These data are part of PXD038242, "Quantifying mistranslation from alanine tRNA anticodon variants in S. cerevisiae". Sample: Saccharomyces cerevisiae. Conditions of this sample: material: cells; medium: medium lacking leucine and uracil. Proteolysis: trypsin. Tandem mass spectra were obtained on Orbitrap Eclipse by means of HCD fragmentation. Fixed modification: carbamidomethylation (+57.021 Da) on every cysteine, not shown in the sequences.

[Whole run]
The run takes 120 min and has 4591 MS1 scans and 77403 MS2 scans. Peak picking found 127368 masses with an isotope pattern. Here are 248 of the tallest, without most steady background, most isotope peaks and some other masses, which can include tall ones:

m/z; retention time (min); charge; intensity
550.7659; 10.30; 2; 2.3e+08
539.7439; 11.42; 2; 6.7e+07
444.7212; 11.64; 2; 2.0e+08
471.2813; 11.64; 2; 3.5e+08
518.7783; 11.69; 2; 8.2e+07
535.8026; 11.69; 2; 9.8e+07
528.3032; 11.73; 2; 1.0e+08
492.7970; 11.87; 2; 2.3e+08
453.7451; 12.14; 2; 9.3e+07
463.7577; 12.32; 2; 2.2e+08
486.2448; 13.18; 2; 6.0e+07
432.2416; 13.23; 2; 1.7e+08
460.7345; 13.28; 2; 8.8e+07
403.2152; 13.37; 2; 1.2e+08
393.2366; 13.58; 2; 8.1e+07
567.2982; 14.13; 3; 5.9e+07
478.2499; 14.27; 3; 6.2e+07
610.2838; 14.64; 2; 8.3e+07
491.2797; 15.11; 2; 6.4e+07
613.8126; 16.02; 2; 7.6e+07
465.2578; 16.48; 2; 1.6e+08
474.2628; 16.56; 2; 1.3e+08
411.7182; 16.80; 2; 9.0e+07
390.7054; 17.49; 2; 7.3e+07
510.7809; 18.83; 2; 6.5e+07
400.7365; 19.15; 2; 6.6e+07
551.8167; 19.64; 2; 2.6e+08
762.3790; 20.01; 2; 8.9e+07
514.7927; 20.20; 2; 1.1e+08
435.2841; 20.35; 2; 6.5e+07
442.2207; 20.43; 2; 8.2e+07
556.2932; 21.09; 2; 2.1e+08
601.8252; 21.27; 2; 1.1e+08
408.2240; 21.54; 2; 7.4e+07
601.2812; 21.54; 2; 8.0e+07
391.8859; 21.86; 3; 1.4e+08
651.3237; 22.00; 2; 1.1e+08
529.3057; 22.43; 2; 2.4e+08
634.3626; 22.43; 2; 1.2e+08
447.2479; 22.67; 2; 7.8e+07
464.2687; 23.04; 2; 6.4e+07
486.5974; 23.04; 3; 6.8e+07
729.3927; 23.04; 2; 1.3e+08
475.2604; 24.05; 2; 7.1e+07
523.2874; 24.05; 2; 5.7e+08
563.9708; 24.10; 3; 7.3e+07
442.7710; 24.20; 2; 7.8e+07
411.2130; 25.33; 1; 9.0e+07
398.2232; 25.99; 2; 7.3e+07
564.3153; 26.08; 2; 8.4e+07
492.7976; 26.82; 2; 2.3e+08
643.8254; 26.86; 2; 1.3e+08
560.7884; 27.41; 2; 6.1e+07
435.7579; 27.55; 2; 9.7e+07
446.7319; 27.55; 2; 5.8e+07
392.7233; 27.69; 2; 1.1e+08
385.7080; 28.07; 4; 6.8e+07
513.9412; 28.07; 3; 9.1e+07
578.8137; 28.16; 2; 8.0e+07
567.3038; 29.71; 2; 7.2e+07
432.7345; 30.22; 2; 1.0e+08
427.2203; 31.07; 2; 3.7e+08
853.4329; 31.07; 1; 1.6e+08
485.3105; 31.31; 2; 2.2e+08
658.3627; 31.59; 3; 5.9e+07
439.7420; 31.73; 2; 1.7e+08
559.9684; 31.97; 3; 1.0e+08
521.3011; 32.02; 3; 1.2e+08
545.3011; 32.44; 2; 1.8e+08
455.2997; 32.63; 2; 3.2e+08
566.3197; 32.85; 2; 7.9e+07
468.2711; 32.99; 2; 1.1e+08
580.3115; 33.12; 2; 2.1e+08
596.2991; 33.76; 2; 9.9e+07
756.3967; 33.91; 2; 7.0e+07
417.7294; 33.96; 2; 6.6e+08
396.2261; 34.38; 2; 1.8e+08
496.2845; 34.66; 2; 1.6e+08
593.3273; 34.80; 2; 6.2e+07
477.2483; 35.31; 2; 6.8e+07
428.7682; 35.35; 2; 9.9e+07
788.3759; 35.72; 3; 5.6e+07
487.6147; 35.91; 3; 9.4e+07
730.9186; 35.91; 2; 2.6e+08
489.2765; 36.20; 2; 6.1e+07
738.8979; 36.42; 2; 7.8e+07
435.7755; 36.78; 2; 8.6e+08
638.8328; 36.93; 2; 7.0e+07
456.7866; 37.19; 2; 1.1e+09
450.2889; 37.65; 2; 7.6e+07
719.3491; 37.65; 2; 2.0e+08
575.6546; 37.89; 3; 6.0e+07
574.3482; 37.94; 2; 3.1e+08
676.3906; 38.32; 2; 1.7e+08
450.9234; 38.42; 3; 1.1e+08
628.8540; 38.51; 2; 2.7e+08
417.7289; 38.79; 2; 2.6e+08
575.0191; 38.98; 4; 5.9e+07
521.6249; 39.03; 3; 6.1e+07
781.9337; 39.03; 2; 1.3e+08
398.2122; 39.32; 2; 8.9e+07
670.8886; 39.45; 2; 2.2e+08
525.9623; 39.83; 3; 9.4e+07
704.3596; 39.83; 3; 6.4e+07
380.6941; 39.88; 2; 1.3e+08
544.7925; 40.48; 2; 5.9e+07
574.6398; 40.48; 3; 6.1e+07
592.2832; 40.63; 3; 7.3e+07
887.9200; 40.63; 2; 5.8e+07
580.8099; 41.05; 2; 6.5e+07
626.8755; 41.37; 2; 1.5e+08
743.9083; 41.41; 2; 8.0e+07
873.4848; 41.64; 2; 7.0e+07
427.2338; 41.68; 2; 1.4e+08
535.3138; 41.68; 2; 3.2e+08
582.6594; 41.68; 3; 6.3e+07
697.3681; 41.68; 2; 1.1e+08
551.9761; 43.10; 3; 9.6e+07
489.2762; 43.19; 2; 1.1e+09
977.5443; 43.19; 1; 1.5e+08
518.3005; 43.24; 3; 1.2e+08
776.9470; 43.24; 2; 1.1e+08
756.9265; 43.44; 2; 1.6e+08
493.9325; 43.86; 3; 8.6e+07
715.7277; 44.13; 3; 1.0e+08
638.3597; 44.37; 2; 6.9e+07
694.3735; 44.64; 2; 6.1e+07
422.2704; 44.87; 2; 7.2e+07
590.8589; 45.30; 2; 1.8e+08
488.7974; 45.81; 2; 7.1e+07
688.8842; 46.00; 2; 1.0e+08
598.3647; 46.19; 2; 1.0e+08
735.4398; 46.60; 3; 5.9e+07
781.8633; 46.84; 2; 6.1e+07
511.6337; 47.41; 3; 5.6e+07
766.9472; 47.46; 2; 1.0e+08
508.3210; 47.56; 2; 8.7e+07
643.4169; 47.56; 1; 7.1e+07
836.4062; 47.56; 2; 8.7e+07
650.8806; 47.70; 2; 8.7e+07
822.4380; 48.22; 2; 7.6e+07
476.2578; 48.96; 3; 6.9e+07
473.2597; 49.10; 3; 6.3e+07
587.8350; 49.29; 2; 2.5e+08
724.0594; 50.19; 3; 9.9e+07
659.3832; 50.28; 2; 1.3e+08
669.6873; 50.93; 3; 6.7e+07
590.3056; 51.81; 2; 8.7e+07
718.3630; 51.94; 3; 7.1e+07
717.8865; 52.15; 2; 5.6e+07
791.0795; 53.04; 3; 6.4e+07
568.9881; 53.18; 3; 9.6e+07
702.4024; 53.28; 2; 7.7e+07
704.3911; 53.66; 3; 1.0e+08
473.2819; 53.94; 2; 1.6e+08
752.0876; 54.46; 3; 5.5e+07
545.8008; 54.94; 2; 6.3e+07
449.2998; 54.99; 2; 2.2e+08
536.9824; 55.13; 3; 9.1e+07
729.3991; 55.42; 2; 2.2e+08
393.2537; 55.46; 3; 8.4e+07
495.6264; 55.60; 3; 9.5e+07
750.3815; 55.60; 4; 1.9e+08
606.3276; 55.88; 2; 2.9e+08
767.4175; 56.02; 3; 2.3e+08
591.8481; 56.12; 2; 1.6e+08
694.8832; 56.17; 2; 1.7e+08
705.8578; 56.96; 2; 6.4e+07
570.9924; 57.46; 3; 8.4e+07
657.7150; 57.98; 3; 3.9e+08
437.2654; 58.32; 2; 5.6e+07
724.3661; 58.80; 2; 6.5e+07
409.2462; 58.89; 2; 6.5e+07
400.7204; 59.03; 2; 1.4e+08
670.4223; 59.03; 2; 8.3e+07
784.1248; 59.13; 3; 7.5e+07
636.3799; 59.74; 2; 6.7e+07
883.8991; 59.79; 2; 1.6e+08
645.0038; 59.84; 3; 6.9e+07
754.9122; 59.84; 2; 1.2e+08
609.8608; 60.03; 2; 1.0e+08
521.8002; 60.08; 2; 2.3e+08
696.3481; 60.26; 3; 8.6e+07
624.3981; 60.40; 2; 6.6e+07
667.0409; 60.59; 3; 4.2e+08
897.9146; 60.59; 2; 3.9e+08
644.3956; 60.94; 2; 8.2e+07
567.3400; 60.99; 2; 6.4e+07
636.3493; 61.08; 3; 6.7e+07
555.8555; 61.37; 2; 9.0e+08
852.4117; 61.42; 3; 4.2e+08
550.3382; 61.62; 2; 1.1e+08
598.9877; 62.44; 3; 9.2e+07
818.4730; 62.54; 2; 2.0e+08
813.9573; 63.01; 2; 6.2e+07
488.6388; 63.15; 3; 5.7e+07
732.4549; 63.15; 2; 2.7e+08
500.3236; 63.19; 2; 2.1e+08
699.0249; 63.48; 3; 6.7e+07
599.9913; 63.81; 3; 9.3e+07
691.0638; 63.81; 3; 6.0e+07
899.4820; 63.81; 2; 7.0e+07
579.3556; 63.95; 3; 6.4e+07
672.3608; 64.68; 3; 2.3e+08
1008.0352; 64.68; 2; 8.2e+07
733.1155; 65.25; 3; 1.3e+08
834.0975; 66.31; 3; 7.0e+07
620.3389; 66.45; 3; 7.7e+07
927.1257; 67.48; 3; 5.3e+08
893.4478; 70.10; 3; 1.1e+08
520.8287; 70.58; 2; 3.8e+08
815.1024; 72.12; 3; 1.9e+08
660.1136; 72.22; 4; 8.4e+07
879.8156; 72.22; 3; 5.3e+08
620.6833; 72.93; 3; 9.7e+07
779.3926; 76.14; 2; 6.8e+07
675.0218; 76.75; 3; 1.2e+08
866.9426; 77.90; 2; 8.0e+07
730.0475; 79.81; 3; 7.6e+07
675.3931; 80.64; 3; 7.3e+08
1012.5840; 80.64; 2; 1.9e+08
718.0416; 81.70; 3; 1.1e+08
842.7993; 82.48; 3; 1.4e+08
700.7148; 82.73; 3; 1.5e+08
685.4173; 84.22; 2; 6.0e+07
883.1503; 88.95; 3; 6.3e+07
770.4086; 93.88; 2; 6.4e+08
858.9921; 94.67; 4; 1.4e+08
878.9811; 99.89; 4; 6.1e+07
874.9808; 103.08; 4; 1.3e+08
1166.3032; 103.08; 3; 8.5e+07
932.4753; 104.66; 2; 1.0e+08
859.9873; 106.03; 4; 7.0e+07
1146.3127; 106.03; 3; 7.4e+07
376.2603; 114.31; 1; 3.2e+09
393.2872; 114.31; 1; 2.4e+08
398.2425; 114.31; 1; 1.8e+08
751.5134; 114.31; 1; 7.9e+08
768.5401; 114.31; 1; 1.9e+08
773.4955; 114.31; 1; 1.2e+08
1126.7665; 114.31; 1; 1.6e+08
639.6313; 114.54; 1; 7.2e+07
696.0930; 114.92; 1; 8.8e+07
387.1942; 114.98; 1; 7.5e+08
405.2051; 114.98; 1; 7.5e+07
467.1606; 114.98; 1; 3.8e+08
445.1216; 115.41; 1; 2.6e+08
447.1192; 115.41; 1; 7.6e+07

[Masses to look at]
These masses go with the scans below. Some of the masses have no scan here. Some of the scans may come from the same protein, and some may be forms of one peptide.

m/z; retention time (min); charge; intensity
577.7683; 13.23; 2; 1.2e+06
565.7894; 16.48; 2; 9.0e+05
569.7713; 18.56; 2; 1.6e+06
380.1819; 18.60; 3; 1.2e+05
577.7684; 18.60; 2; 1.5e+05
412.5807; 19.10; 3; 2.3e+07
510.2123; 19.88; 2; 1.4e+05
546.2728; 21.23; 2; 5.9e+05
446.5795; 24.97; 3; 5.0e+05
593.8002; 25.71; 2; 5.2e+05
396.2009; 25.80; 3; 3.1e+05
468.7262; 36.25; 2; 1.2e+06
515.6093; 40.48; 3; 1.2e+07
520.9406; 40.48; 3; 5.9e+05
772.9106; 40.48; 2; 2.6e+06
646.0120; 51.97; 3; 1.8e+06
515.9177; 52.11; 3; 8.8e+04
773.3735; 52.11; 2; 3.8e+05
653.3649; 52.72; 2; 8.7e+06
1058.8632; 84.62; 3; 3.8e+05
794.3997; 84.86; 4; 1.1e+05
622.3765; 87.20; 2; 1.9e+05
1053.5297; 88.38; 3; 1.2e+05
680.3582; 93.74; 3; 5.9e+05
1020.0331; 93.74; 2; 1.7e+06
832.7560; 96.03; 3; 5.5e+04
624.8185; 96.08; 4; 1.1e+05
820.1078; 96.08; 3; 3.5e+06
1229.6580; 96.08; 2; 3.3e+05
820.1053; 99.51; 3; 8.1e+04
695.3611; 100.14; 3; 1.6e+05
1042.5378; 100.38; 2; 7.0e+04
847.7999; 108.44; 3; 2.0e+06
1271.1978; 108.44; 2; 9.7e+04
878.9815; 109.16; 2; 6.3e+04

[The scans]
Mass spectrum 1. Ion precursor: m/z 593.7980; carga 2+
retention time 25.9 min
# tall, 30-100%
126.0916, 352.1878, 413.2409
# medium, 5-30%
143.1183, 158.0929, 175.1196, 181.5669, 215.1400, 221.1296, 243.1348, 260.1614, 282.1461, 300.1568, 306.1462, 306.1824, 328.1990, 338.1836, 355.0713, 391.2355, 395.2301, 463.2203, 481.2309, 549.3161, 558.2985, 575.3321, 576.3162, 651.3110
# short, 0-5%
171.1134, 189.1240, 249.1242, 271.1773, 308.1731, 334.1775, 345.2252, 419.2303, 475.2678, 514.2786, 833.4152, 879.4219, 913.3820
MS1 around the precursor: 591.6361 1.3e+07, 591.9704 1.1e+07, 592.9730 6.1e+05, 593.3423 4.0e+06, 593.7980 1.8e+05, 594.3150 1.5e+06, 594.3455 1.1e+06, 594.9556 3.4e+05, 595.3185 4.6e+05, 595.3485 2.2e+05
Likeliest peptide: K[+42.0106]HLDPTDYR (confidence 0.90)
Source protein: Uncharacterized protein YFR018C (YFR018C, P43599)
What each peak is: imm. K(ac)-NH3 (126.0916), y1 (175.1196), a1 (143.1183), y1-NH3 (158.0929), y2 (338.1836), y5 (651.3110), b2 (308.1731), y7 (879.4219)

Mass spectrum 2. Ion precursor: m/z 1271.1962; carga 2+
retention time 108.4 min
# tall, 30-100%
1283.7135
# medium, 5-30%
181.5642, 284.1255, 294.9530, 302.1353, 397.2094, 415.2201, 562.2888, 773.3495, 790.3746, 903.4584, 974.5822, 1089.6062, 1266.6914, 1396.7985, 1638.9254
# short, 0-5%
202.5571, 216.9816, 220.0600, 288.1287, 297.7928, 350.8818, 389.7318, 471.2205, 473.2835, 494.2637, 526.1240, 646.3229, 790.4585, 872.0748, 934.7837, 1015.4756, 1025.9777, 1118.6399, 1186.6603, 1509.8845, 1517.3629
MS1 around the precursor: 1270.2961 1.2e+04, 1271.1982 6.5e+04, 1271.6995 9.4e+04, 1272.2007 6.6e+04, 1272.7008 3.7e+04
Likeliest peptide: [+42.0106]-SATLFNNIELLPPDALFGIK[+42.0106]QR (confidence 0.99)
Source protein: Aspartate aminotransferase, cytoplasmic (AAT2, P23542)
What each peak is: y11 (1283.7135), b4-H2O (397.2094), b4 (415.2201), y8 (974.5822), b8 (903.4584), b3-H2O (284.1255), y14 (1638.9254), b7 (790.3746), b3 (302.1353), b5 (562.2888), y11-NH3 (1266.6914), y12 (1396.7985), y9 (1089.6062), b7-NH3 (773.3495), y13 (1509.8845), y10 (1186.6603), y3 (473.2835), int PPDAL (494.2637), b9-NH3 (1015.4756), y6 (790.4585), int NNIE (471.2205)

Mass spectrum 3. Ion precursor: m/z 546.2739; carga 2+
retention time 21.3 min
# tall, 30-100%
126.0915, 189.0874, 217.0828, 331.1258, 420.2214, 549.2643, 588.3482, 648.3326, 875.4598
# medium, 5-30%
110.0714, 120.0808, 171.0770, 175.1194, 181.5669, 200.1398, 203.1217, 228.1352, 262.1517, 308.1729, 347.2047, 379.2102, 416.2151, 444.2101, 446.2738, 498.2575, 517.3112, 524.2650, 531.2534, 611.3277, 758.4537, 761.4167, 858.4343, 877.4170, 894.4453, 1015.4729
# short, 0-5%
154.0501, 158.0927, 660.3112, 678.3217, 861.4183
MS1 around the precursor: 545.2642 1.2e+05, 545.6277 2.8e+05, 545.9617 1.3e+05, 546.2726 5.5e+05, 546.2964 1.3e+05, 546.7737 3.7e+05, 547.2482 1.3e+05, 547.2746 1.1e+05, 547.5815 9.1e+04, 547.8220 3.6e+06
Likeliest peptide: SENLVESASR (confidence 0.99)
Source protein: Nonsense-mediated mRNA decay protein 2 (NMD2, P38798)
What each peak is: y6 (648.3326), y5 (549.2643), y8 (875.4598), b3 (331.1258), a2 (189.0874), b2 (217.0828), y4 (420.2214), y7 (761.4167), y1 (175.1194), int NL-CO (200.1398), b4 (444.2101), a4 (416.2151), int NL (228.1352), y8-NH3 (858.4343), y5-H2O (531.2534), y2 (262.1517), y1-NH3 (158.0927)

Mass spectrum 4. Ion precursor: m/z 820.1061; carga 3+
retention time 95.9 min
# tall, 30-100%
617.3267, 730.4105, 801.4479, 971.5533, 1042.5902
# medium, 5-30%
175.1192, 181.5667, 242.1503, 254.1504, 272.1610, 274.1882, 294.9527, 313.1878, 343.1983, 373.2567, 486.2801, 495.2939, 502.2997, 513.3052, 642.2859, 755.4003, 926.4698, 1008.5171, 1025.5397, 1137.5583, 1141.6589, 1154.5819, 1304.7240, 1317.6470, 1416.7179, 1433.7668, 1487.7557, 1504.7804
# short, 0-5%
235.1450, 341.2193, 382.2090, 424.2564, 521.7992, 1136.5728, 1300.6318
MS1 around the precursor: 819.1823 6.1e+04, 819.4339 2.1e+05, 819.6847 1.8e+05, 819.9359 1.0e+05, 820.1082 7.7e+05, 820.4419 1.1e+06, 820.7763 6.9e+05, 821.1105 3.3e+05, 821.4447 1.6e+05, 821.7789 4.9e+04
Likeliest peptide: ASIAGLNQGNVEYVAK[+42.0106]AIDEVVR (confidence 0.99)
Source protein: Aspartate aminotransferase, cytoplasmic (AAT2, P23542)
What each peak is: y7 (801.4479), y9 (1042.5902), y6 (730.4105), y8 (971.5533), y5 (617.3267), b12 (1154.5819), y4 (502.2997), y10 (1141.6589), b11 (1025.5397), int AK[+42.0106] (242.1503), y1 (175.1192), y11 (1304.7240), b3-H2O (254.1504), b13 (1317.6470), b12-NH3 (1137.5583), y2 (274.1882), y12 (1433.7668), b10 (926.4698), int AK[+42.0106]A (313.1878), y3 (373.2567), y8²⁺ (486.2801), b15 (1487.7557), b3 (272.1610), b11-NH3 (1008.5171), b14 (1416.7179), b6-H2O (495.2939), b6 (513.3052), b4 (343.1983), b8 (755.4003), y9²⁺ (521.7992), int VAK[+42.0106] (341.2193), b12-H2O (1136.5728), b5-H2O (382.2090)

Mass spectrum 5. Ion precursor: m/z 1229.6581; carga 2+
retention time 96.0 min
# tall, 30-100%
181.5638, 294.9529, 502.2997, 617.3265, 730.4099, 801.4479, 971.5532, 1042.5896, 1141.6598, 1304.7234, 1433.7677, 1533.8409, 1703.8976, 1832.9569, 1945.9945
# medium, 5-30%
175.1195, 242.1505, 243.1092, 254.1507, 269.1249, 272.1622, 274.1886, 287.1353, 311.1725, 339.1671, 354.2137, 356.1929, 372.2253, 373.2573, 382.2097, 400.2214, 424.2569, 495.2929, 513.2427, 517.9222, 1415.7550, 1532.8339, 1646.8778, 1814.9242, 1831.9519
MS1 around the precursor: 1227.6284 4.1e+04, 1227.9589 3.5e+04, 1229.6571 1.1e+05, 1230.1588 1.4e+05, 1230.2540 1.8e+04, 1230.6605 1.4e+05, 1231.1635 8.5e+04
Same neutral mass as scan 4, in a different charge state and at about the same time. Shared peaks include scan 4's y5, y6, y7, y8, y9, y10, y11 and y12.
Likeliest peptide: ASIAGLNQGNVEYVAK[+42.0106]AIDEVVR (confidence 0.99)
Source protein: Aspartate aminotransferase, cytoplasmic (AAT2, P23542)
What each peak is: y9 (1042.5896), y12 (1433.7677), y15 (1703.8976), y7 (801.4479), y11 (1304.7234), y4 (502.2997), y10 (1141.6598), y8 (971.5532), y17 (1945.9945), y5 (617.3265), y13 M+1 (1533.8409), y16 M+1 (1832.9569), y6 (730.4099), y13 (1532.8339), b3-H2O (254.1507), y14 (1646.8778), y1 (175.1195), y16 (1831.9519), b5-H2O (382.2097), y16-NH3 (1814.9242), int AK[+42.0106] (242.1505), y3 (373.2573), int NQ (243.1092), y2 (274.1886), y12-H2O (1415.7550), b6-H2O (495.2929), int LNQ (356.1929), a5 (372.2253), b5 (400.2214), b3 (272.1622)

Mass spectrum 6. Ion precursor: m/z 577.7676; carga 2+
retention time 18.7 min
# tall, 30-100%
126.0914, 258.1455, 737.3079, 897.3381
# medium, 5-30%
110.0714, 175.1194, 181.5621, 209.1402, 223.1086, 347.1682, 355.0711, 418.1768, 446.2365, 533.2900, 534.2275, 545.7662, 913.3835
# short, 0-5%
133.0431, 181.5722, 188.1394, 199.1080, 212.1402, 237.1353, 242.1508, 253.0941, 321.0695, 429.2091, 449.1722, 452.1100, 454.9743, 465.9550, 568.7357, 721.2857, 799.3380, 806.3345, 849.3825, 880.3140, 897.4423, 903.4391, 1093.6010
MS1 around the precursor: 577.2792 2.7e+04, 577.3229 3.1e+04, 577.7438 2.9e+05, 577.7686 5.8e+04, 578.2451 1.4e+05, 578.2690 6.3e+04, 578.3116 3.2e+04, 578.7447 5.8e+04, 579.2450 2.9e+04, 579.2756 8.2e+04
Likeliest peptide: no reliable match

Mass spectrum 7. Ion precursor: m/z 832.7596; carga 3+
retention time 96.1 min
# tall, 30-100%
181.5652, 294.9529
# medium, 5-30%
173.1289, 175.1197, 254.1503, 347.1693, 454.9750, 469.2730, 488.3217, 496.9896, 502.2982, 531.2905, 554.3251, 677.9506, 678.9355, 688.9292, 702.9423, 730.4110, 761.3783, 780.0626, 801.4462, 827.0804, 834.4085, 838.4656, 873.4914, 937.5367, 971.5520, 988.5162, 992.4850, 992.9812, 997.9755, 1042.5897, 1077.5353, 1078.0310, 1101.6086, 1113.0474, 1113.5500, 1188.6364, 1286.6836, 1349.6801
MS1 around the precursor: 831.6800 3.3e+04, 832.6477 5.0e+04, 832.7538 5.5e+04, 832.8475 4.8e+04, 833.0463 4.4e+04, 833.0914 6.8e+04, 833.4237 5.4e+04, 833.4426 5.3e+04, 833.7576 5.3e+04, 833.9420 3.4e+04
Compared with scan 5, the neutral mass is about 37.96 Da heavier. Shared peaks include that scan's y1, y4, y6 and y7.
Likeliest peptide: ASIAGLNQGNVEY[+79.9663]VAKAIDEVVR (confidence 0.90)
Source protein: Aspartate aminotransferase, cytoplasmic (AAT2, P23542)
What each peak is: y19²⁺ M+1 (1078.0310), y20²⁺ M+1 (1113.5500), y4 (502.2982), y1 (175.1197), y14-NH3²⁺ (834.4085), y20²⁺ (1113.0474), y19²⁺ (1077.5353), precursor-NH3³⁺ (827.0804), y17²⁺ M+1 (992.9812), b3-H2O (254.1503), y17²⁺ (992.4850), y21³⁺ (780.0626), b19²⁺ (997.9755), y6 (730.4110), y7 (801.4462)

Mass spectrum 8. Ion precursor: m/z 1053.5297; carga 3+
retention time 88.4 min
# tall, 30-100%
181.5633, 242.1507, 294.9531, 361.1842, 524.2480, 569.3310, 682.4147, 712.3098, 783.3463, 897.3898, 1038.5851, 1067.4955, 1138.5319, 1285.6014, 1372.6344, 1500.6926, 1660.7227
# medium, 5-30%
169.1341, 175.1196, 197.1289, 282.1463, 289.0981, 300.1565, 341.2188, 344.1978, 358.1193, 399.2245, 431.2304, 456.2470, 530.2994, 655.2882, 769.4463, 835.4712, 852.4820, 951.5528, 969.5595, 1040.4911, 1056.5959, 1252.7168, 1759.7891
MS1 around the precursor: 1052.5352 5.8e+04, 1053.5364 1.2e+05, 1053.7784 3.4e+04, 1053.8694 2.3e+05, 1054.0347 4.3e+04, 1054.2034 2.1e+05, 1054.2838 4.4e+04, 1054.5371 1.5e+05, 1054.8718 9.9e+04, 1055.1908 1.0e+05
Likeliest peptide: LGVEK[+42.0106]LSTVSPVFVCQSFAK[+42.0106]NAGMYGER (confidence 0.90)
Source protein: Aspartate aminotransferase, cytoplasmic (AAT2, P23542)
What each peak is: y8 (897.3898), y10 (1138.5319), y12 (1372.6344), y9 (1067.4955), y6 (712.3098), y11 (1285.6014), y14 (1660.7227), y7 (783.3463), y4 (524.2480), y13 (1500.6926), int AK[+42.0106] (242.1507), b5 (569.3310), y3 (361.1842), b10-H2O (1038.5851), b6 (682.4147), y1 (175.1196), b9-H2O (951.5528), int CQ (289.0981), int EK[+42.0106] (300.1565), b10 (1056.5959), int GVEK[+42.0106] (456.2470), y15 (1759.7891), b8-H2O (852.4820), int PVF (344.1978), b4 (399.2245), b12 (1252.7168), b7 (769.4463), int PV (197.1289), int EK[+42.0106]-H2O (282.1463), y5 (655.2882), b9 (969.5595), int PV-CO (169.1341), int SPVF (431.2304)

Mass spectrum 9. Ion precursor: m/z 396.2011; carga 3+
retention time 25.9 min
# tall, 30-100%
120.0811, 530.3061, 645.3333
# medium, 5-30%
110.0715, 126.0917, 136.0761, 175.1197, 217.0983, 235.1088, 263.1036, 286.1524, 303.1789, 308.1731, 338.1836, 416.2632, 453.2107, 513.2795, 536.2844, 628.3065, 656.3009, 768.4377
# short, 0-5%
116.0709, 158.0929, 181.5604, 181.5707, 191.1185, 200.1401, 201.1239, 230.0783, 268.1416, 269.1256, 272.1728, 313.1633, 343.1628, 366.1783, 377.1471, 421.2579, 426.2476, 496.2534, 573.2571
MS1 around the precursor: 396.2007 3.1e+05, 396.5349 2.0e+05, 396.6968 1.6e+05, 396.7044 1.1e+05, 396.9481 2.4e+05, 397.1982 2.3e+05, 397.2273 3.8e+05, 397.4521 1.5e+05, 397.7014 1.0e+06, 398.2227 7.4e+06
Same neutral mass as scan 1, at another charge and at about the same time. Shared peaks include scan 1's b2, y1 and y2.
Likeliest peptide: K[+42.0106]HLDPTDYR (confidence 0.99)
Source protein: Uncharacterized protein YFR018C (YFR018C, P43599)
What each peak is: y1 (175.1197), imm. K(ac)-NH3 (126.0917), y2 (338.1836), imm. H (110.0715), b2 (308.1731), imm. Y (136.0761), b4 (536.2844), y3 (453.2107), y1-NH3 (158.0929), int HLD (366.1783), b3 (421.2579)

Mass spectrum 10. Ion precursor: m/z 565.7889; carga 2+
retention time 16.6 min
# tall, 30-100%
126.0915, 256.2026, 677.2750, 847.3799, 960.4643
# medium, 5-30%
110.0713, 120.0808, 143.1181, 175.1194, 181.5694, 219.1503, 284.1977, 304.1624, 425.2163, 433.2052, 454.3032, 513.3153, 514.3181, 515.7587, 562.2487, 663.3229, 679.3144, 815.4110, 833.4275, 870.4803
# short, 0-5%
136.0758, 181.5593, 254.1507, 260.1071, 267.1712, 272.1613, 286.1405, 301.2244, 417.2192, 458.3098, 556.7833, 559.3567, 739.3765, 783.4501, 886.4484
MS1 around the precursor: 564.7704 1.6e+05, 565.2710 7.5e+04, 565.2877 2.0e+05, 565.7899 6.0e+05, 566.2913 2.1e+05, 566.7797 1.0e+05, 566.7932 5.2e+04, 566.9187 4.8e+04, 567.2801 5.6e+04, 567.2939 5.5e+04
Likeliest peptide: K[+42.0106]LK[+42.0106]DEEER (confidence 0.90)
Source protein: Nonsense-mediated mRNA decay protein 2 (NMD2, P38798)
What each peak is: y6 (847.3799), imm. K(ac)-NH3 (126.0915), a2 (256.2026), y7 (960.4643), y5 (677.2750), y1 (175.1194), b2 (284.1977), y4 (562.2487), b3 (454.3032), y2 (304.1624), y3 (433.2052), a1 (143.1181), precursor-H2O²⁺ (556.7833), int K[+42.0106]D (286.1405), b2-NH3 (267.1712)

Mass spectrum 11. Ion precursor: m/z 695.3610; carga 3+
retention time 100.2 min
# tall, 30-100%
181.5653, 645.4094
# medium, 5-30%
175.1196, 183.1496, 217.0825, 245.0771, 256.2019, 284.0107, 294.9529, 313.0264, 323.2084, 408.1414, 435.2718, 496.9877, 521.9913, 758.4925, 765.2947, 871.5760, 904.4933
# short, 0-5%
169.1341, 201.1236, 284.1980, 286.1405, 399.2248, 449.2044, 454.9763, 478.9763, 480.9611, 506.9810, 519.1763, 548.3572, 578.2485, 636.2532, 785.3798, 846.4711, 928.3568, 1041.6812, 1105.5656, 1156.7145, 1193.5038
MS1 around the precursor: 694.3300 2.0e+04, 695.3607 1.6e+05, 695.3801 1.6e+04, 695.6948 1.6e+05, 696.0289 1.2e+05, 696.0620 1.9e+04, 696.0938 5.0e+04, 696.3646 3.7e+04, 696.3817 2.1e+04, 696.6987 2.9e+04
Likeliest peptide: DEYVEEYDK[+42.0106]LLPIFIR (confidence 0.99)
Source protein: Nonsense-mediated mRNA decay protein 2 (NMD2, P38798)
What each peak is: y5 (645.4094), y6 (758.4925), b3 (408.1414), b2 (245.0771), y7 (871.5760), y5²⁺ (323.2084), y1 (175.1196), y3 (435.2718), a2 (217.0825), b6 (765.2947), int K[+42.0106]L-CO (256.2019), y9 (1156.7145), int DK[+42.0106]L (399.2248), int YDK[+42.0106] (449.2044), b7 (928.3568), y4 (548.3572), y8 (1041.6812), b5 (636.2532), int K[+42.0106]L (284.1980), int DK[+42.0106] (286.1405), int EYDK[+42.0106] (578.2485)

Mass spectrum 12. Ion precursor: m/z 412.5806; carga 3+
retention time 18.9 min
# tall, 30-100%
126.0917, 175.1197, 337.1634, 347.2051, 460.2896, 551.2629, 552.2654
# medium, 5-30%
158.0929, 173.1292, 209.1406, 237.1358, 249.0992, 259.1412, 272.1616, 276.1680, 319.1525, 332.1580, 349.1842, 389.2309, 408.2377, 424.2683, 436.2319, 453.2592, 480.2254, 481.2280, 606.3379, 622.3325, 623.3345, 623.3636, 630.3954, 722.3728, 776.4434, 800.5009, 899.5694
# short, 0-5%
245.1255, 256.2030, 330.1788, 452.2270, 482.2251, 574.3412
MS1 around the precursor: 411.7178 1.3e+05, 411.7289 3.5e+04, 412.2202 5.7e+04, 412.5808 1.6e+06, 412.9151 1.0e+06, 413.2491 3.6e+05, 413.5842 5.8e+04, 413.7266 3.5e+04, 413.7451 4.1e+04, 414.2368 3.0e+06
Likeliest peptide: unassigned

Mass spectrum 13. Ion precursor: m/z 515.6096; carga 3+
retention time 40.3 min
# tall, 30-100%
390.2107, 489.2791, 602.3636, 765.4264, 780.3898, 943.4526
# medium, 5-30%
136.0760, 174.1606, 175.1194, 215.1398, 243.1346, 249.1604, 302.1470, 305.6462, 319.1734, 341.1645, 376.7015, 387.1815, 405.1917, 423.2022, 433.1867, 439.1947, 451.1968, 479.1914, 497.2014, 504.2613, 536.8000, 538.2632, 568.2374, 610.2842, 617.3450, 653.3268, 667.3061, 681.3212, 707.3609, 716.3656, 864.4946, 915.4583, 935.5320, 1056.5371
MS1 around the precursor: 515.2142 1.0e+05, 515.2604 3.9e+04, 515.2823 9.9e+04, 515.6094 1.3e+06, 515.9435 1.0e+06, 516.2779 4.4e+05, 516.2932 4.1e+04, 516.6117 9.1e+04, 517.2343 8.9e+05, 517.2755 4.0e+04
Likeliest peptide: LEETHAVYLVASGR (confidence 0.99)
Source protein: Aspartate aminotransferase, cytoplasmic (AAT2, P23542)
What each peak is: y4 (390.2107), y5 (489.2791), b7 (780.3898), b8 (943.4526), y7 (765.4264), y6 (602.3636), y3 (319.1734), imm. Y (136.0760), b6 (681.3212), y9 (935.5320), y8 (864.4946), a2 (215.1398), b9 (1056.5371), b2 (243.1346), y13²⁺ (716.3656), y1 (175.1194), y10²⁺ (536.8000), b5 (610.2842), int ETHA (439.1947), b6²⁺ (341.1645), a8 (915.4583), y13-H2O²⁺ (707.3609), y3-NH3 (302.1470), int EETH (497.2014), b5²⁺ (305.6462), a6 (653.3268)

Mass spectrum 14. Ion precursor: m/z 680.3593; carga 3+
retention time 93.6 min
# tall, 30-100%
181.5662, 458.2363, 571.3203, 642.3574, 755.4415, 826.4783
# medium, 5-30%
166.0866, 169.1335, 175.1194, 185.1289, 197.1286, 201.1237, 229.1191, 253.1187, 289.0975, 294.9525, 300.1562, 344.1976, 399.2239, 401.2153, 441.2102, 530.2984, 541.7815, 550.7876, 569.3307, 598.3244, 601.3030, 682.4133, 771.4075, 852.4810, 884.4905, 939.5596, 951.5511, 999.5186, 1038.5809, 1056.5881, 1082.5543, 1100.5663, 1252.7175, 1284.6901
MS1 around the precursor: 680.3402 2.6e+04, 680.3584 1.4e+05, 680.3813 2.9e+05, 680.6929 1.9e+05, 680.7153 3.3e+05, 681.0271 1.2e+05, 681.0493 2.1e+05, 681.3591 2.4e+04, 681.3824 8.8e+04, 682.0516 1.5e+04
Compared with scan 8, this peptide measures about 1119.51 Da lighter. Recurring here: that scan's b4, b5, b6, b10 and b12. Moved by the same mass: that scan's y11 to 166.0866 (y1 here), y12 to 253.1187 (y2 here).
Likeliest peptide: LGVEK[+42.0106]LSTVSPVFVCQSF (confidence 0.90)
Source protein: Aspartate aminotransferase, cytoplasmic (AAT2, P23542)
What each peak is: b5 (569.3307), y1 (166.0866), y2 (253.1187), b6 (682.4133), b8-H2O (852.4810), b10-H2O (1038.5809), b4 (399.2239), b10 (1056.5881), b12 (1252.7175), b9-H2O (951.5511)

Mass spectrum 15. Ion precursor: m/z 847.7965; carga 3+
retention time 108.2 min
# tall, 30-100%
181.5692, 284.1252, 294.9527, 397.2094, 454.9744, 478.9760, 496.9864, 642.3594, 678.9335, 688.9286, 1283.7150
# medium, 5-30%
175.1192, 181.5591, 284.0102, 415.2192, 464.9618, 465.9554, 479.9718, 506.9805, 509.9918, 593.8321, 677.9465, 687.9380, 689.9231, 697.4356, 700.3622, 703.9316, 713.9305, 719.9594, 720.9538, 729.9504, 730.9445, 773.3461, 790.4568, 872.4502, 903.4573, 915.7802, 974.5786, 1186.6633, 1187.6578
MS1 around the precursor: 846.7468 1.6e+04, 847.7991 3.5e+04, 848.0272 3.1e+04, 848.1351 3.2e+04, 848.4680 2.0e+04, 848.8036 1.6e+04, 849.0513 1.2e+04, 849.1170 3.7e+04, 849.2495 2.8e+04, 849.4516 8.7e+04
The same neutral mass as scan 2, at another charge and at about the same time. Recurring here: that scan's b4, b8, y6, y8, y10 and y11.
Likeliest peptide: [+42.0106]-SATLFNNIELLPPDALFGIK[+42.0106]QR (confidence 0.90)
Source protein: Aspartate aminotransferase, cytoplasmic (AAT2, P23542)
What each peak is: y11²⁺ (642.3594), y11 (1283.7150), b3-H2O (284.1252), b4-H2O (397.2094), y10 M+1 (1187.6578), y6 (790.4568), y10 (1186.6633), b4 (415.2192), b8 (903.4573), y1 (175.1192), y8 (974.5786), y10²⁺ (593.8321), b7-NH3 (773.3461)

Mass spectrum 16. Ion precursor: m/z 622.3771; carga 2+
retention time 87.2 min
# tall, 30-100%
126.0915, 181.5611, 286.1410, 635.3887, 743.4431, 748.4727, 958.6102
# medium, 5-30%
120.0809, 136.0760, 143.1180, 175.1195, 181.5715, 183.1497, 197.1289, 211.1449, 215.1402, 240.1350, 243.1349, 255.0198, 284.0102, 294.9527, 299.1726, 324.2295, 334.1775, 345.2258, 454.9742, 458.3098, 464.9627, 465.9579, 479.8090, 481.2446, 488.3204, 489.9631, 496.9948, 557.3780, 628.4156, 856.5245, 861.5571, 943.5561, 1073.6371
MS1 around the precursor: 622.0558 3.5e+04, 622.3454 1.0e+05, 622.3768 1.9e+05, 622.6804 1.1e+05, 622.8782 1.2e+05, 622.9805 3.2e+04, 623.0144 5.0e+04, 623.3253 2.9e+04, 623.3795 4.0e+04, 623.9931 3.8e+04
Likeliest peptide: K[+42.0106]DPLLFSILR (confidence 0.99)
Source protein: Nonsense-mediated mRNA decay protein 2 (NMD2, P38798)
What each peak is: y8 (958.6102), imm. K(ac)-NH3 (126.0915), y5 (635.3887), y6 (748.4727), b2 (286.1410), y8²⁺ (479.8090), imm. F (120.0809), int PL (211.1449), y4 (488.3204), int PL-CO (183.1497), y7 (861.5571), y9 (1073.6371), y1 (175.1195), int PLL (324.2295), a1 (143.1180)

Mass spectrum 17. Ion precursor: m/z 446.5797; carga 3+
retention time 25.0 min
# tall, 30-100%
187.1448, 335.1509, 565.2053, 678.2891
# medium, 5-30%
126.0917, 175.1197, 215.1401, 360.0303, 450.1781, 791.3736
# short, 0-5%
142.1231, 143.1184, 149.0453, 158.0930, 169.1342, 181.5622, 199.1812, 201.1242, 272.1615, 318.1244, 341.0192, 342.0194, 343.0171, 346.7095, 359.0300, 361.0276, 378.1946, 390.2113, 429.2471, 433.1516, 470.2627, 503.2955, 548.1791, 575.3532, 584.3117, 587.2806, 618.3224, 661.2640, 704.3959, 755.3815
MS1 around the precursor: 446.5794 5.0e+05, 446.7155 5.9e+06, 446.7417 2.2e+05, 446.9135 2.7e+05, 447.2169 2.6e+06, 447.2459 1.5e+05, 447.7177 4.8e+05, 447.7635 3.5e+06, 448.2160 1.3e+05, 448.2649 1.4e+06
Likeliest peptide: K[+42.0106]K[+42.0106]ELHDLNTR (confidence 0.40)
Source protein: Nonsense-mediated mRNA decay protein 2 (NMD2, P38798), if the peptide is right
What each peak is: imm. K(ac)-NH3 (126.0917), y1 (175.1197), y5 (618.3224), a1 (143.1184), y4 (503.2955), y6²⁺ (378.1946), y9²⁺ (584.3117), y6 (755.3815), b3 (470.2627), y1-NH3 (158.0930), y3 (390.2113)

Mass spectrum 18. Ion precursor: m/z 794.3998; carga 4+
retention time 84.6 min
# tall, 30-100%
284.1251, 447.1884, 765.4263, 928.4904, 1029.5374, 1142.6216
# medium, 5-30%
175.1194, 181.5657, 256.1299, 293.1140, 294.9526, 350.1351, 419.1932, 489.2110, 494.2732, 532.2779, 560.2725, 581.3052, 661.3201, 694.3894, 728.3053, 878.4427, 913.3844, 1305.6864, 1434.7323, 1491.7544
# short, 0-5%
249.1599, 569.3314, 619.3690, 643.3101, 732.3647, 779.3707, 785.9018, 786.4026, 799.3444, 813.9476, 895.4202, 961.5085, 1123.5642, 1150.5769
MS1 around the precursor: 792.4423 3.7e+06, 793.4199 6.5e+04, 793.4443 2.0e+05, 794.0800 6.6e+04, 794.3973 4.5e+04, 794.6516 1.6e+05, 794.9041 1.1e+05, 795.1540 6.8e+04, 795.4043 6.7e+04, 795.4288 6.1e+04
Likeliest peptide: LGVEK[+42.0106]LSTVSPVFVCQSFAK[+42.0106]NAGM[+15.9949]YGER (confidence 0.35)
Source protein: Aspartate aminotransferase, cytoplasmic (AAT2, P23542), if the peptide is right
What each peak is: b17-H2O²⁺ (928.4904), y1 (175.1194), y8 (913.3844), y6 (728.3053), y7 (799.3444), b5 (569.3314)

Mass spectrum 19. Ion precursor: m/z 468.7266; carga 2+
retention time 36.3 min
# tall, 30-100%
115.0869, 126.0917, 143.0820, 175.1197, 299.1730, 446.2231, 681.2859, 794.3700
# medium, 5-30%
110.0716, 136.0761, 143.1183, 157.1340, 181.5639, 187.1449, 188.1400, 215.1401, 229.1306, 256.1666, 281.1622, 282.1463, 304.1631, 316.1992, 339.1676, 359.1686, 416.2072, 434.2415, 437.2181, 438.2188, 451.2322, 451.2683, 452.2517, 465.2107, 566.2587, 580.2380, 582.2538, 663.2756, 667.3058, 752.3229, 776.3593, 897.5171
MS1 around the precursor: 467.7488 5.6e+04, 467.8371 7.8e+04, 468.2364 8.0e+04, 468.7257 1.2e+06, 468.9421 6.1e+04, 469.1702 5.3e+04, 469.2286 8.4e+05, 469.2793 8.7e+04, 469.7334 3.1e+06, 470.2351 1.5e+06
Likeliest peptide: unidentified

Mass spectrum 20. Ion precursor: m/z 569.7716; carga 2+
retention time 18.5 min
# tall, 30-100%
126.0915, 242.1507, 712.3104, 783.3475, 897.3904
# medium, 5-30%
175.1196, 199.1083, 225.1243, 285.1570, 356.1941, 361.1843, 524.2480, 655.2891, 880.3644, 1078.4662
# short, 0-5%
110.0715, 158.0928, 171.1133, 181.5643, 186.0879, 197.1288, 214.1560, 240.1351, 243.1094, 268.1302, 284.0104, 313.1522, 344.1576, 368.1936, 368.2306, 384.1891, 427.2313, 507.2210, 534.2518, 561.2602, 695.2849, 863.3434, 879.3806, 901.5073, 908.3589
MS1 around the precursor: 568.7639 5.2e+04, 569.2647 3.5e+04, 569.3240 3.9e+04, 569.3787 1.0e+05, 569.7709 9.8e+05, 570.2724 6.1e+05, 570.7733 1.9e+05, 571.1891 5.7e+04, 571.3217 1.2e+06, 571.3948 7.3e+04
Relative to scan 8, the neutral mass is about 2020.04 Da lighter. Recurring here: scan 8's y1, y3, y4, y5, y6, y7 and y8.
Likeliest peptide: AK[+42.0106]NAGMYGER (confidence 0.99)
Source protein: Aspartate aminotransferase, cytoplasmic (AAT2, P23542)
What each peak is: y8 (897.3904), imm. K(ac)-NH3 (126.0915), y6 (712.3104), b2 (242.1507), y7 (783.3475), y8-NH3 (880.3644), b3 (356.1941), y1 (175.1196), y4 (524.2480), b2-NH3 (225.1243), y5 (655.2891), y3 (361.1843), int K[+42.0106]N (285.1570), b4 (427.2313), y9²⁺ (534.2518), y4-NH3 (507.2210), y3-NH3 (344.1576), y1-NH3 (158.0928), int NAG (243.1094), int NA (186.0879), precursor-NH3²⁺ (561.2602), y6-NH3 (695.2849), a2 (214.1560), y8-H2O (879.3806)

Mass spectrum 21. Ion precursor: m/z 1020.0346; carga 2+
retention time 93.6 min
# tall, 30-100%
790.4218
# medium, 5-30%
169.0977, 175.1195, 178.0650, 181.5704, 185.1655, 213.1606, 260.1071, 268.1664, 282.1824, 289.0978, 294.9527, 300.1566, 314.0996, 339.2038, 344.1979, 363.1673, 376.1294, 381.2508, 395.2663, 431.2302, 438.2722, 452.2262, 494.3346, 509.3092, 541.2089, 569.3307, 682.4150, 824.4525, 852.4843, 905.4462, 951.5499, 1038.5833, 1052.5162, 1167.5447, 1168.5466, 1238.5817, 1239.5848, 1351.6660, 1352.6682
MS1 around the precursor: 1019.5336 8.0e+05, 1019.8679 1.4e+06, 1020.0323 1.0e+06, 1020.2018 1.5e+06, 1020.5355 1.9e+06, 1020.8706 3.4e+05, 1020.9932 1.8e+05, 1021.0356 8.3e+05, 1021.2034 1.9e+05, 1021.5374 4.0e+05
Against scan 8, the neutral mass is about 1119.51 Da lighter. Shared peaks include scan 8's b5 and b6. Moved by the same mass: that scan's y14 to 541.2089 (y4 here).
Likeliest peptide: LGVEK[+42.0106]LSTVSPVFVCQSF (confidence 0.60)
Source protein: Aspartate aminotransferase, cytoplasmic (AAT2, P23542), if the peptide is right
What each peak is: b5 (569.3307), y4 (541.2089), b6 (682.4150), b9-H2O (951.5499), y3-H2O (363.1673), b10-H2O (1038.5833), b8-H2O (852.4843)

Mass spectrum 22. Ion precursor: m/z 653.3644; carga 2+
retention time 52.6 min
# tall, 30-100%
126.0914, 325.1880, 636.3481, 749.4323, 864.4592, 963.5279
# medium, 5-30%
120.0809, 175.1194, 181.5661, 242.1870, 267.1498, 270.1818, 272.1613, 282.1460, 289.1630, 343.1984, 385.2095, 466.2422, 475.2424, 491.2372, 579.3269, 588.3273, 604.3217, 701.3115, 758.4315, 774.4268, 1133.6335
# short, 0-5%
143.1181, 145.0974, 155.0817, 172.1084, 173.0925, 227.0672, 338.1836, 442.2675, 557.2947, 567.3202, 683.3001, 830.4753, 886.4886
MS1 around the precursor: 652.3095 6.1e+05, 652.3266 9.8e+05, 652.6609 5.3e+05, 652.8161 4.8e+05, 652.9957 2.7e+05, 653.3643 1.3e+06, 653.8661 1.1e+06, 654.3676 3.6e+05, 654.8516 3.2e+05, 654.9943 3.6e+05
Likeliest peptide: ATK[+42.0106]VDLGIGAYR (confidence 0.99)
Source protein: Aspartate aminotransferase, cytoplasmic (AAT2, P23542)
What each peak is: y8 (864.4592), y9 (963.5279), b3-H2O (325.1880), imm. K(ac)-NH3 (126.0914), y6 (636.3481), y7 (749.4323), b3 (343.1984), y4 (466.2422), y10 (1133.6335), int K[+42.0106]V-CO (242.1870), int K[+42.0106]VD (385.2095), y1 (175.1194), y5 (579.3269), int TK[+42.0106] (272.1613), int K[+42.0106]V (270.1818), imm. K(ac) (143.1181), b4 (442.2675), y10²⁺ (567.3202), b2-H2O (155.0817), y2 (338.1836), b2 (173.0925), a2 (145.0974), b5 (557.2947)

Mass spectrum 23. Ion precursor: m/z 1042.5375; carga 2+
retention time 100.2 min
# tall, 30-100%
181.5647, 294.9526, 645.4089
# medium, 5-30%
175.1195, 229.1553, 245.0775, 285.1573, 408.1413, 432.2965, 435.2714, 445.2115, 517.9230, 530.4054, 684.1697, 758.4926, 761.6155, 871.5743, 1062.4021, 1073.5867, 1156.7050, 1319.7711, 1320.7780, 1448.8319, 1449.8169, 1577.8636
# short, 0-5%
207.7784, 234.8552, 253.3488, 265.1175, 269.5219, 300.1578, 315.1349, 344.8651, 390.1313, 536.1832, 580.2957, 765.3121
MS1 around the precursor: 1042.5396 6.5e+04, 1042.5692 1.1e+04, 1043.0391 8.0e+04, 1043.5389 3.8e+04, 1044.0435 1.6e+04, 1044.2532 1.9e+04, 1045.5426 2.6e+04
Same neutral mass as scan 11, at another charge and at about the same time. Recurring here: scan 11's b2, b3, y1, y3, y5, y6, y7 and y9.
Likeliest peptide: DEYVEEYDK[+42.0106]LLPIFIR (confidence 0.99)
Source protein: Nonsense-mediated mRNA decay protein 2 (NMD2, P38798)
What each peak is: y5 (645.4089), b3 (408.1413), y6 (758.4926), b2 (245.0775), y7 (871.5743), y12 (1577.8636), y9 (1156.7050), y1 (175.1195), y10 M+1 (1320.7780), y10 (1319.7711), y11 (1448.8319), y3 (435.2714), b3-H2O (390.1313)

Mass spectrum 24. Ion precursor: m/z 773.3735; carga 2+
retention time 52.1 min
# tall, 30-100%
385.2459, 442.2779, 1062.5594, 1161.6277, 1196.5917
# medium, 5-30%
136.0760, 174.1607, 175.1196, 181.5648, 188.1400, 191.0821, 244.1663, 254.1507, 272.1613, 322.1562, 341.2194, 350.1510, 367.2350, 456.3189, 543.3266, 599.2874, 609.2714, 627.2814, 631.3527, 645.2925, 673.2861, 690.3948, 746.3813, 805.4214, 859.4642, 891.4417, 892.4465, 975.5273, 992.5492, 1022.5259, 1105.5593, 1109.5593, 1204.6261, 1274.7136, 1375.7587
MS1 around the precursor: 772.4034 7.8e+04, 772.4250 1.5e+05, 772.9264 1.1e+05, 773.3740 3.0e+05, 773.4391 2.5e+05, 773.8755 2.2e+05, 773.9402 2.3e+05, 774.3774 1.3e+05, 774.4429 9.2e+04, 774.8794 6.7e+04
Likeliest peptide: YWSSYLDNK[+42.0106]ATR (confidence 0.99)
Source protein: Nonsense-mediated mRNA decay protein 2 (NMD2, P38798)
What each peak is: y10 (1196.5917), y7 (859.4642), a2 (322.1562), imm. Y (136.0760), y9 (1109.5593), y6 (746.3813), y1 (175.1196), b2 (350.1510), y8 (1022.5259), y5 (631.3527), b10-NH3²⁺ (627.2814)

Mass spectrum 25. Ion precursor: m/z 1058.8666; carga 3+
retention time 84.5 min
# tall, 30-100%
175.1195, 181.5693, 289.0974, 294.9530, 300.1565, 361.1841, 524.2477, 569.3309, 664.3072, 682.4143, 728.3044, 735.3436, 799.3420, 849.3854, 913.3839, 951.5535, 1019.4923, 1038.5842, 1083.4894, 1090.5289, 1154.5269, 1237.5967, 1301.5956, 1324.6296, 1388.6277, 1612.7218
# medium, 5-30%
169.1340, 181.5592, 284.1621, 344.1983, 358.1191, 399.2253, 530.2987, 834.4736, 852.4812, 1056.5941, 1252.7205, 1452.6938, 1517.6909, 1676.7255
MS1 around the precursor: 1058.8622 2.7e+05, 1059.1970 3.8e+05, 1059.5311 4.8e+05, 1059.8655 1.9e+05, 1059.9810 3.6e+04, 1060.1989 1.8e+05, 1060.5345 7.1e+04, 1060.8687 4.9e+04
Against scan 8, this peptide measures about 16.01 Da heavier. The peaks in common include that scan's b4, b5, b6, b10, b12, y1, y3 and y4. Shifted by that mass: that scan's y6 to 728.3044, y7 to 799.3420, y8 to 913.3839, y9 to 1083.4894, y10 to 1154.5269.
Likeliest peptide: LGVEK[+42.0106]LSTVSPVFVCQSFAK[+42.0106]NAGM[+15.9949]YGER (confidence 0.90)
Source protein: Aspartate aminotransferase, cytoplasmic (AAT2, P23542)
What each peak is: y8 (913.3839), y10-CH4SO (1090.5289), y8-CH4SO (849.3854), y10 (1154.5269), y9 (1083.4894), y9-CH4SO (1019.4923), y12-CH4SO (1324.6296), y4 (524.2477), b6 (682.4143), y6 (728.3044), b5 (569.3309), y3 (361.1841), y7 (799.3420), y6-CH4SO (664.3072), y12 (1388.6277), y11 (1301.5956), y11-CH4SO (1237.5967), b9-H2O (951.5535), y14-CH4SO (1612.7218), int CQ (289.0974), y7-CH4SO (735.3436), int EK[+42.0106] (300.1565), b10-H2O (1038.5842), y1 (175.1195), int VSP (284.1621), b10 (1056.5941), b12 (1252.7205), b8-H2O (852.4812), y14 (1676.7255), y13-CH4SO (1452.6938), b4 (399.2253), int PVF (344.1983)

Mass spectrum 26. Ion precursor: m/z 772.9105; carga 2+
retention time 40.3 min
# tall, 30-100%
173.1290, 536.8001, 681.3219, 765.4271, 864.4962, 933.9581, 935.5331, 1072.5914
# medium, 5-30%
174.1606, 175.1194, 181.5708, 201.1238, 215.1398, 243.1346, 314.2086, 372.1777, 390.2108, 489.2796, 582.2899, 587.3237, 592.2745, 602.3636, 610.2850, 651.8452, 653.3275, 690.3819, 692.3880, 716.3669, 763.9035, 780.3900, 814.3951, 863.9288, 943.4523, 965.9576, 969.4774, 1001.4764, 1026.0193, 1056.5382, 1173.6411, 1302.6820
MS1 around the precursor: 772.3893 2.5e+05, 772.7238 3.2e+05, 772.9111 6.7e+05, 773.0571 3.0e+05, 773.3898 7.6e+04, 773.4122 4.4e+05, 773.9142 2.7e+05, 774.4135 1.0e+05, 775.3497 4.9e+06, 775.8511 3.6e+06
Same neutral mass as scan 13, in a different charge state and at about the same time. Recurring here: that scan's y4, y5, y6, y7, y8, y9, y10²⁺ and y13²⁺.
Likeliest peptide: LEETHAVYLVASGR (confidence 0.99)
Source protein: Aspartate aminotransferase, cytoplasmic (AAT2, P23542)
What each peak is: y9 (935.5331), y8 (864.4962), y7 (765.4271), y10²⁺ (536.8001), y10 (1072.5914), b6 (681.3219), y6 (602.3636), a5 (582.2899), b5 (610.2850), b7 (780.3900), b2 (243.1346), y4 (390.2108), y5 (489.2796), y11²⁺ (587.3237), a2 (215.1398), y11 (1173.6411), y12²⁺ (651.8452), y1 (175.1194), precursor-H2O²⁺ (763.9035), y13²⁺ (716.3669), y12 (1302.6820), b5-H2O (592.2745), b8 (943.4523), a6 (653.3275), b3 (372.1777), b9 (1056.5382)

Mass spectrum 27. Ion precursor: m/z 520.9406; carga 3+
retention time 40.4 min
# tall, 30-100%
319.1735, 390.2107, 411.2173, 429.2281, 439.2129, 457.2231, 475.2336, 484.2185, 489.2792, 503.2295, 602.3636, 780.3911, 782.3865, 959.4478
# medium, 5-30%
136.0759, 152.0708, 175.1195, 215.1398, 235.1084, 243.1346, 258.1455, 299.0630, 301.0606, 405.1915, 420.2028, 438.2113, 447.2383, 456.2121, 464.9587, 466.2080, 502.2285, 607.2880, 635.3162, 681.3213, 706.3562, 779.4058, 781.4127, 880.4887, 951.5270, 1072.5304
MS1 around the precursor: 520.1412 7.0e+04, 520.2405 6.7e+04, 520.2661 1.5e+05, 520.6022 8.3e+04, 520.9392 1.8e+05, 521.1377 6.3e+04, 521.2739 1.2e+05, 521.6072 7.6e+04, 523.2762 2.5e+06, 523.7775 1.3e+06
Likeliest peptide: unknown

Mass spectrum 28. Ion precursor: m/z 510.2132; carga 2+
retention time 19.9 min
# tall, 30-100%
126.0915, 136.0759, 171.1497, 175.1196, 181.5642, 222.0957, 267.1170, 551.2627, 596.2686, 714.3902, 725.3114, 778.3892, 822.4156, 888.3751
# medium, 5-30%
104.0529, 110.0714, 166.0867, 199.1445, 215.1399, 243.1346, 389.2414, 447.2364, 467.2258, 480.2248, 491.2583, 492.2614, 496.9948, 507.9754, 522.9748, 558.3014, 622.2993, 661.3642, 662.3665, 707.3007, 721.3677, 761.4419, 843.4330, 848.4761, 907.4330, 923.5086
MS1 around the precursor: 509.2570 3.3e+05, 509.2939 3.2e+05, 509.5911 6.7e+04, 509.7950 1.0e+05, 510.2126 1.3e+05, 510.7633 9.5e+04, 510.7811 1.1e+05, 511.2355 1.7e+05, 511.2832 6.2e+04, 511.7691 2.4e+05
Likeliest peptide: MYEEYER (confidence 0.95)
Source protein: Nonsense-mediated mRNA decay protein 2 (NMD2, P38798)
What each peak is: y5 (725.3114), a2 (267.1170), y6 (888.3751), imm. Y (136.0759), y1 (175.1196), y4 (596.2686), y3 (467.2258), imm. M (104.0529), y5-H2O (707.3007)
Probably mixed in: IEGVM[+15.9949]TAQR/2 at m/z 510.76, with b2 (243.1346), y5 (622.2993), y6 (721.3677), y7 (778.3892), y8 (907.4330)

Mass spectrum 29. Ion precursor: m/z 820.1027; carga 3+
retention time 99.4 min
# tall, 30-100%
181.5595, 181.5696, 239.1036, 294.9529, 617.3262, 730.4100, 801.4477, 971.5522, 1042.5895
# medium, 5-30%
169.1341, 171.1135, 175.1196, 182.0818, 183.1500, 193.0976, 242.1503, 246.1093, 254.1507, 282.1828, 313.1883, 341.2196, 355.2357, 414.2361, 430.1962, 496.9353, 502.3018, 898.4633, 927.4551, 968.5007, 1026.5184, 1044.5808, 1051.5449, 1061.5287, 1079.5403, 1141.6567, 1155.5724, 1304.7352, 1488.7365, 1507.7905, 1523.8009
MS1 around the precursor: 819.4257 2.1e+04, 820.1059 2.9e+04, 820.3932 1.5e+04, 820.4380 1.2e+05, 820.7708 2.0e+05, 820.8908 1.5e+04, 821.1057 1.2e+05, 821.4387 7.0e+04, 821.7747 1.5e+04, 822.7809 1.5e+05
Same precursor as scan 4, but 3 min later. Recurring here: that scan's y1, y4, y5, y6, y7, y8, y9 and y10.
Likeliest peptide: ASIAGLNQGNVEYVAK[+42.0106]AIDEVVR (confidence 0.90)
Source protein: Aspartate aminotransferase, cytoplasmic (AAT2, P23542)
What each peak is: y7 (801.4477), y9 (1042.5895), y6 (730.4100), y8 (971.5522), y5 (617.3262), y1 (175.1196), int AK[+42.0106]A (313.1883), int IAG (242.1503), y10 (1141.6567), y4 (502.3018), b3-H2O (254.1507), int VAK[+42.0106] (341.2196), int K[+42.0106]AI (355.2357)

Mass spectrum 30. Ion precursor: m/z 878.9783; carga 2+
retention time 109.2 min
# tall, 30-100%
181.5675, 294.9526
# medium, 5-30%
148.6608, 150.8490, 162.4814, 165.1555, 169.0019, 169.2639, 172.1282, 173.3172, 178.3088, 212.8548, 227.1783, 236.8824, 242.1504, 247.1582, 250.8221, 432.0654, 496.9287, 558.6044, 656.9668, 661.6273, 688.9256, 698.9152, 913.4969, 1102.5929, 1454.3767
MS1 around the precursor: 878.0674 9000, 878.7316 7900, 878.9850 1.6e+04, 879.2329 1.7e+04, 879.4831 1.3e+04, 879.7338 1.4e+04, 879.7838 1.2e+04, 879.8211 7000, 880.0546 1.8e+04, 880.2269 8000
Likeliest peptide: unknown

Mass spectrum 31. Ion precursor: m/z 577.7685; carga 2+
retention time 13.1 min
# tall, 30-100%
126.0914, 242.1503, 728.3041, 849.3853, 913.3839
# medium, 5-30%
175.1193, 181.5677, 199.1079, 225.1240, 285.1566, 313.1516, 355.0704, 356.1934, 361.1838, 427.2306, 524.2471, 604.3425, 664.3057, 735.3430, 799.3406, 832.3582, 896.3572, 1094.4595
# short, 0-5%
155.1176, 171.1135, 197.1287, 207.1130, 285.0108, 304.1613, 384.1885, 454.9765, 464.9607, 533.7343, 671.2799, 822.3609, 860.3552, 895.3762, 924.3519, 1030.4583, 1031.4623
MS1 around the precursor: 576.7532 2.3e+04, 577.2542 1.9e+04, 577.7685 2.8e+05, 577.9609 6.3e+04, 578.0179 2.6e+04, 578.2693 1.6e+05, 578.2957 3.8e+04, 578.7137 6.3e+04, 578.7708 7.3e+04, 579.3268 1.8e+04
Against scan 20, this peptide measures about 15.99 Da heavier. Shared peaks include that scan's b2, b3, b4, y1, y3 and y4. Shifted by that mass: scan 20's y5 to 671.2799, y6 to 728.3041, y7 to 799.3406, y8 to 913.3839.
Likeliest peptide: AK[+42.0106]NAGM[+15.9949]YGER (confidence 0.99)
Source protein: Aspartate aminotransferase, cytoplasmic (AAT2, P23542)
What each peak is: imm. K(ac)-NH3 (126.0914), y8-CH4SO (849.3853), y8 (913.3839), b2 (242.1503), y6 (728.3041), y6-CH4SO (664.3057), y7 (799.3406), y7-CH4SO (735.3430), b3 (356.1934), b2-NH3 (225.1240), y3 (361.1838), y1 (175.1193), y4 (524.2471), y8-NH3 (896.3572), int K[+42.0106]N (285.1566), b4 (427.2306), y5 (671.2799), y8-H2O (895.3762), y9-NH3²⁺ (533.7343), y2 (304.1613)

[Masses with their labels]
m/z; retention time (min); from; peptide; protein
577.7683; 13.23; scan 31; AK[+42.0106]NAGM[+15.9949]YGER; AAT2
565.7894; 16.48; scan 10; K[+42.0106]LK[+42.0106]DEEER; NMD2
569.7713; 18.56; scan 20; AK[+42.0106]NAGMYGER; AAT2
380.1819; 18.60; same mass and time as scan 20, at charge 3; AK[+42.0106]NAGMYGER; AAT2
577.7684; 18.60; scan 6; unlabelled; -
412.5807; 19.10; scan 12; unlabelled; -
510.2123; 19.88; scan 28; MYEEYER; NMD2
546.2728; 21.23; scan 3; SENLVESASR; NMD2
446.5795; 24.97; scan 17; K[+42.0106]K[+42.0106]ELHDLNTR (only a guess); NMD2, if the peptide is right
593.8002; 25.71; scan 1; K[+42.0106]HLDPTDYR; YFR018C
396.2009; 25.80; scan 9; K[+42.0106]HLDPTDYR; YFR018C
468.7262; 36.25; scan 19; unlabelled; -
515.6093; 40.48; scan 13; LEETHAVYLVASGR; AAT2
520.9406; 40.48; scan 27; unlabelled; -
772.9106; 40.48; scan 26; LEETHAVYLVASGR; AAT2
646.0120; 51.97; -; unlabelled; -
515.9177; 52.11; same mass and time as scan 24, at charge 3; YWSSYLDNK[+42.0106]ATR; NMD2
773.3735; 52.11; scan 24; YWSSYLDNK[+42.0106]ATR; NMD2
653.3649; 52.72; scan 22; ATK[+42.0106]VDLGIGAYR; AAT2
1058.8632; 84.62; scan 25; LGVEK[+42.0106]LSTVSPVFVCQSFAK[+42.0106]NAGM[+15.9949]YGER; AAT2
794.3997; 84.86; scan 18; LGVEK[+42.0106]LSTVSPVFVCQSFAK[+42.0106]NAGM[+15.9949]YGER (only a guess); AAT2, if the peptide is right
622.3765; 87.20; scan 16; K[+42.0106]DPLLFSILR; NMD2
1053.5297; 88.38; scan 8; LGVEK[+42.0106]LSTVSPVFVCQSFAK[+42.0106]NAGMYGER; AAT2
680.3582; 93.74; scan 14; LGVEK[+42.0106]LSTVSPVFVCQSF; AAT2
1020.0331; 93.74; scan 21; LGVEK[+42.0106]LSTVSPVFVCQSF (uncertain); AAT2, if the peptide is right
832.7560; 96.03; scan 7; ASIAGLNQGNVEY[+79.9663]VAKAIDEVVR; AAT2
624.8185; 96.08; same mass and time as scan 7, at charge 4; ASIAGLNQGNVEY[+79.9663]VAKAIDEVVR; AAT2
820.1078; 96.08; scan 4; ASIAGLNQGNVEYVAK[+42.0106]AIDEVVR; AAT2
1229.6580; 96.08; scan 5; ASIAGLNQGNVEYVAK[+42.0106]AIDEVVR; AAT2
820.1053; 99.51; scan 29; ASIAGLNQGNVEYVAK[+42.0106]AIDEVVR; AAT2
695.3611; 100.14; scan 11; DEYVEEYDK[+42.0106]LLPIFIR; NMD2
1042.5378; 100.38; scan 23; DEYVEEYDK[+42.0106]LLPIFIR; NMD2
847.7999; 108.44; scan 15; [+42.0106]-SATLFNNIELLPPDALFGIK[+42.0106]QR; AAT2
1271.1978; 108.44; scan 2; [+42.0106]-SATLFNNIELLPPDALFGIK[+42.0106]QR; AAT2
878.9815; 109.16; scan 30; unlabelled; -

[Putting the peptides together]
- Scans 2, 4, 5, 7, 8, 13, 14, 15, 20, 22, 25, 26, 29 and 31: 7 peptides of Aspartate aminotransferase, cytoplasmic (AAT2, P23542). These scans cover residues 2-23, 30-41, 236-263 and 374-410 of its 418 residues. Scans 18 and 21 may belong here too.
- Scans 3, 10, 11, 16, 23, 24 and 28: 6 peptides of Nonsense-mediated mRNA decay protein 2 (NMD2, P38798). These scans cover residues 179-188, 276-291, 399-410, 794-803 and 954-968 of its 1089 residues. Scan 17 may belong here too.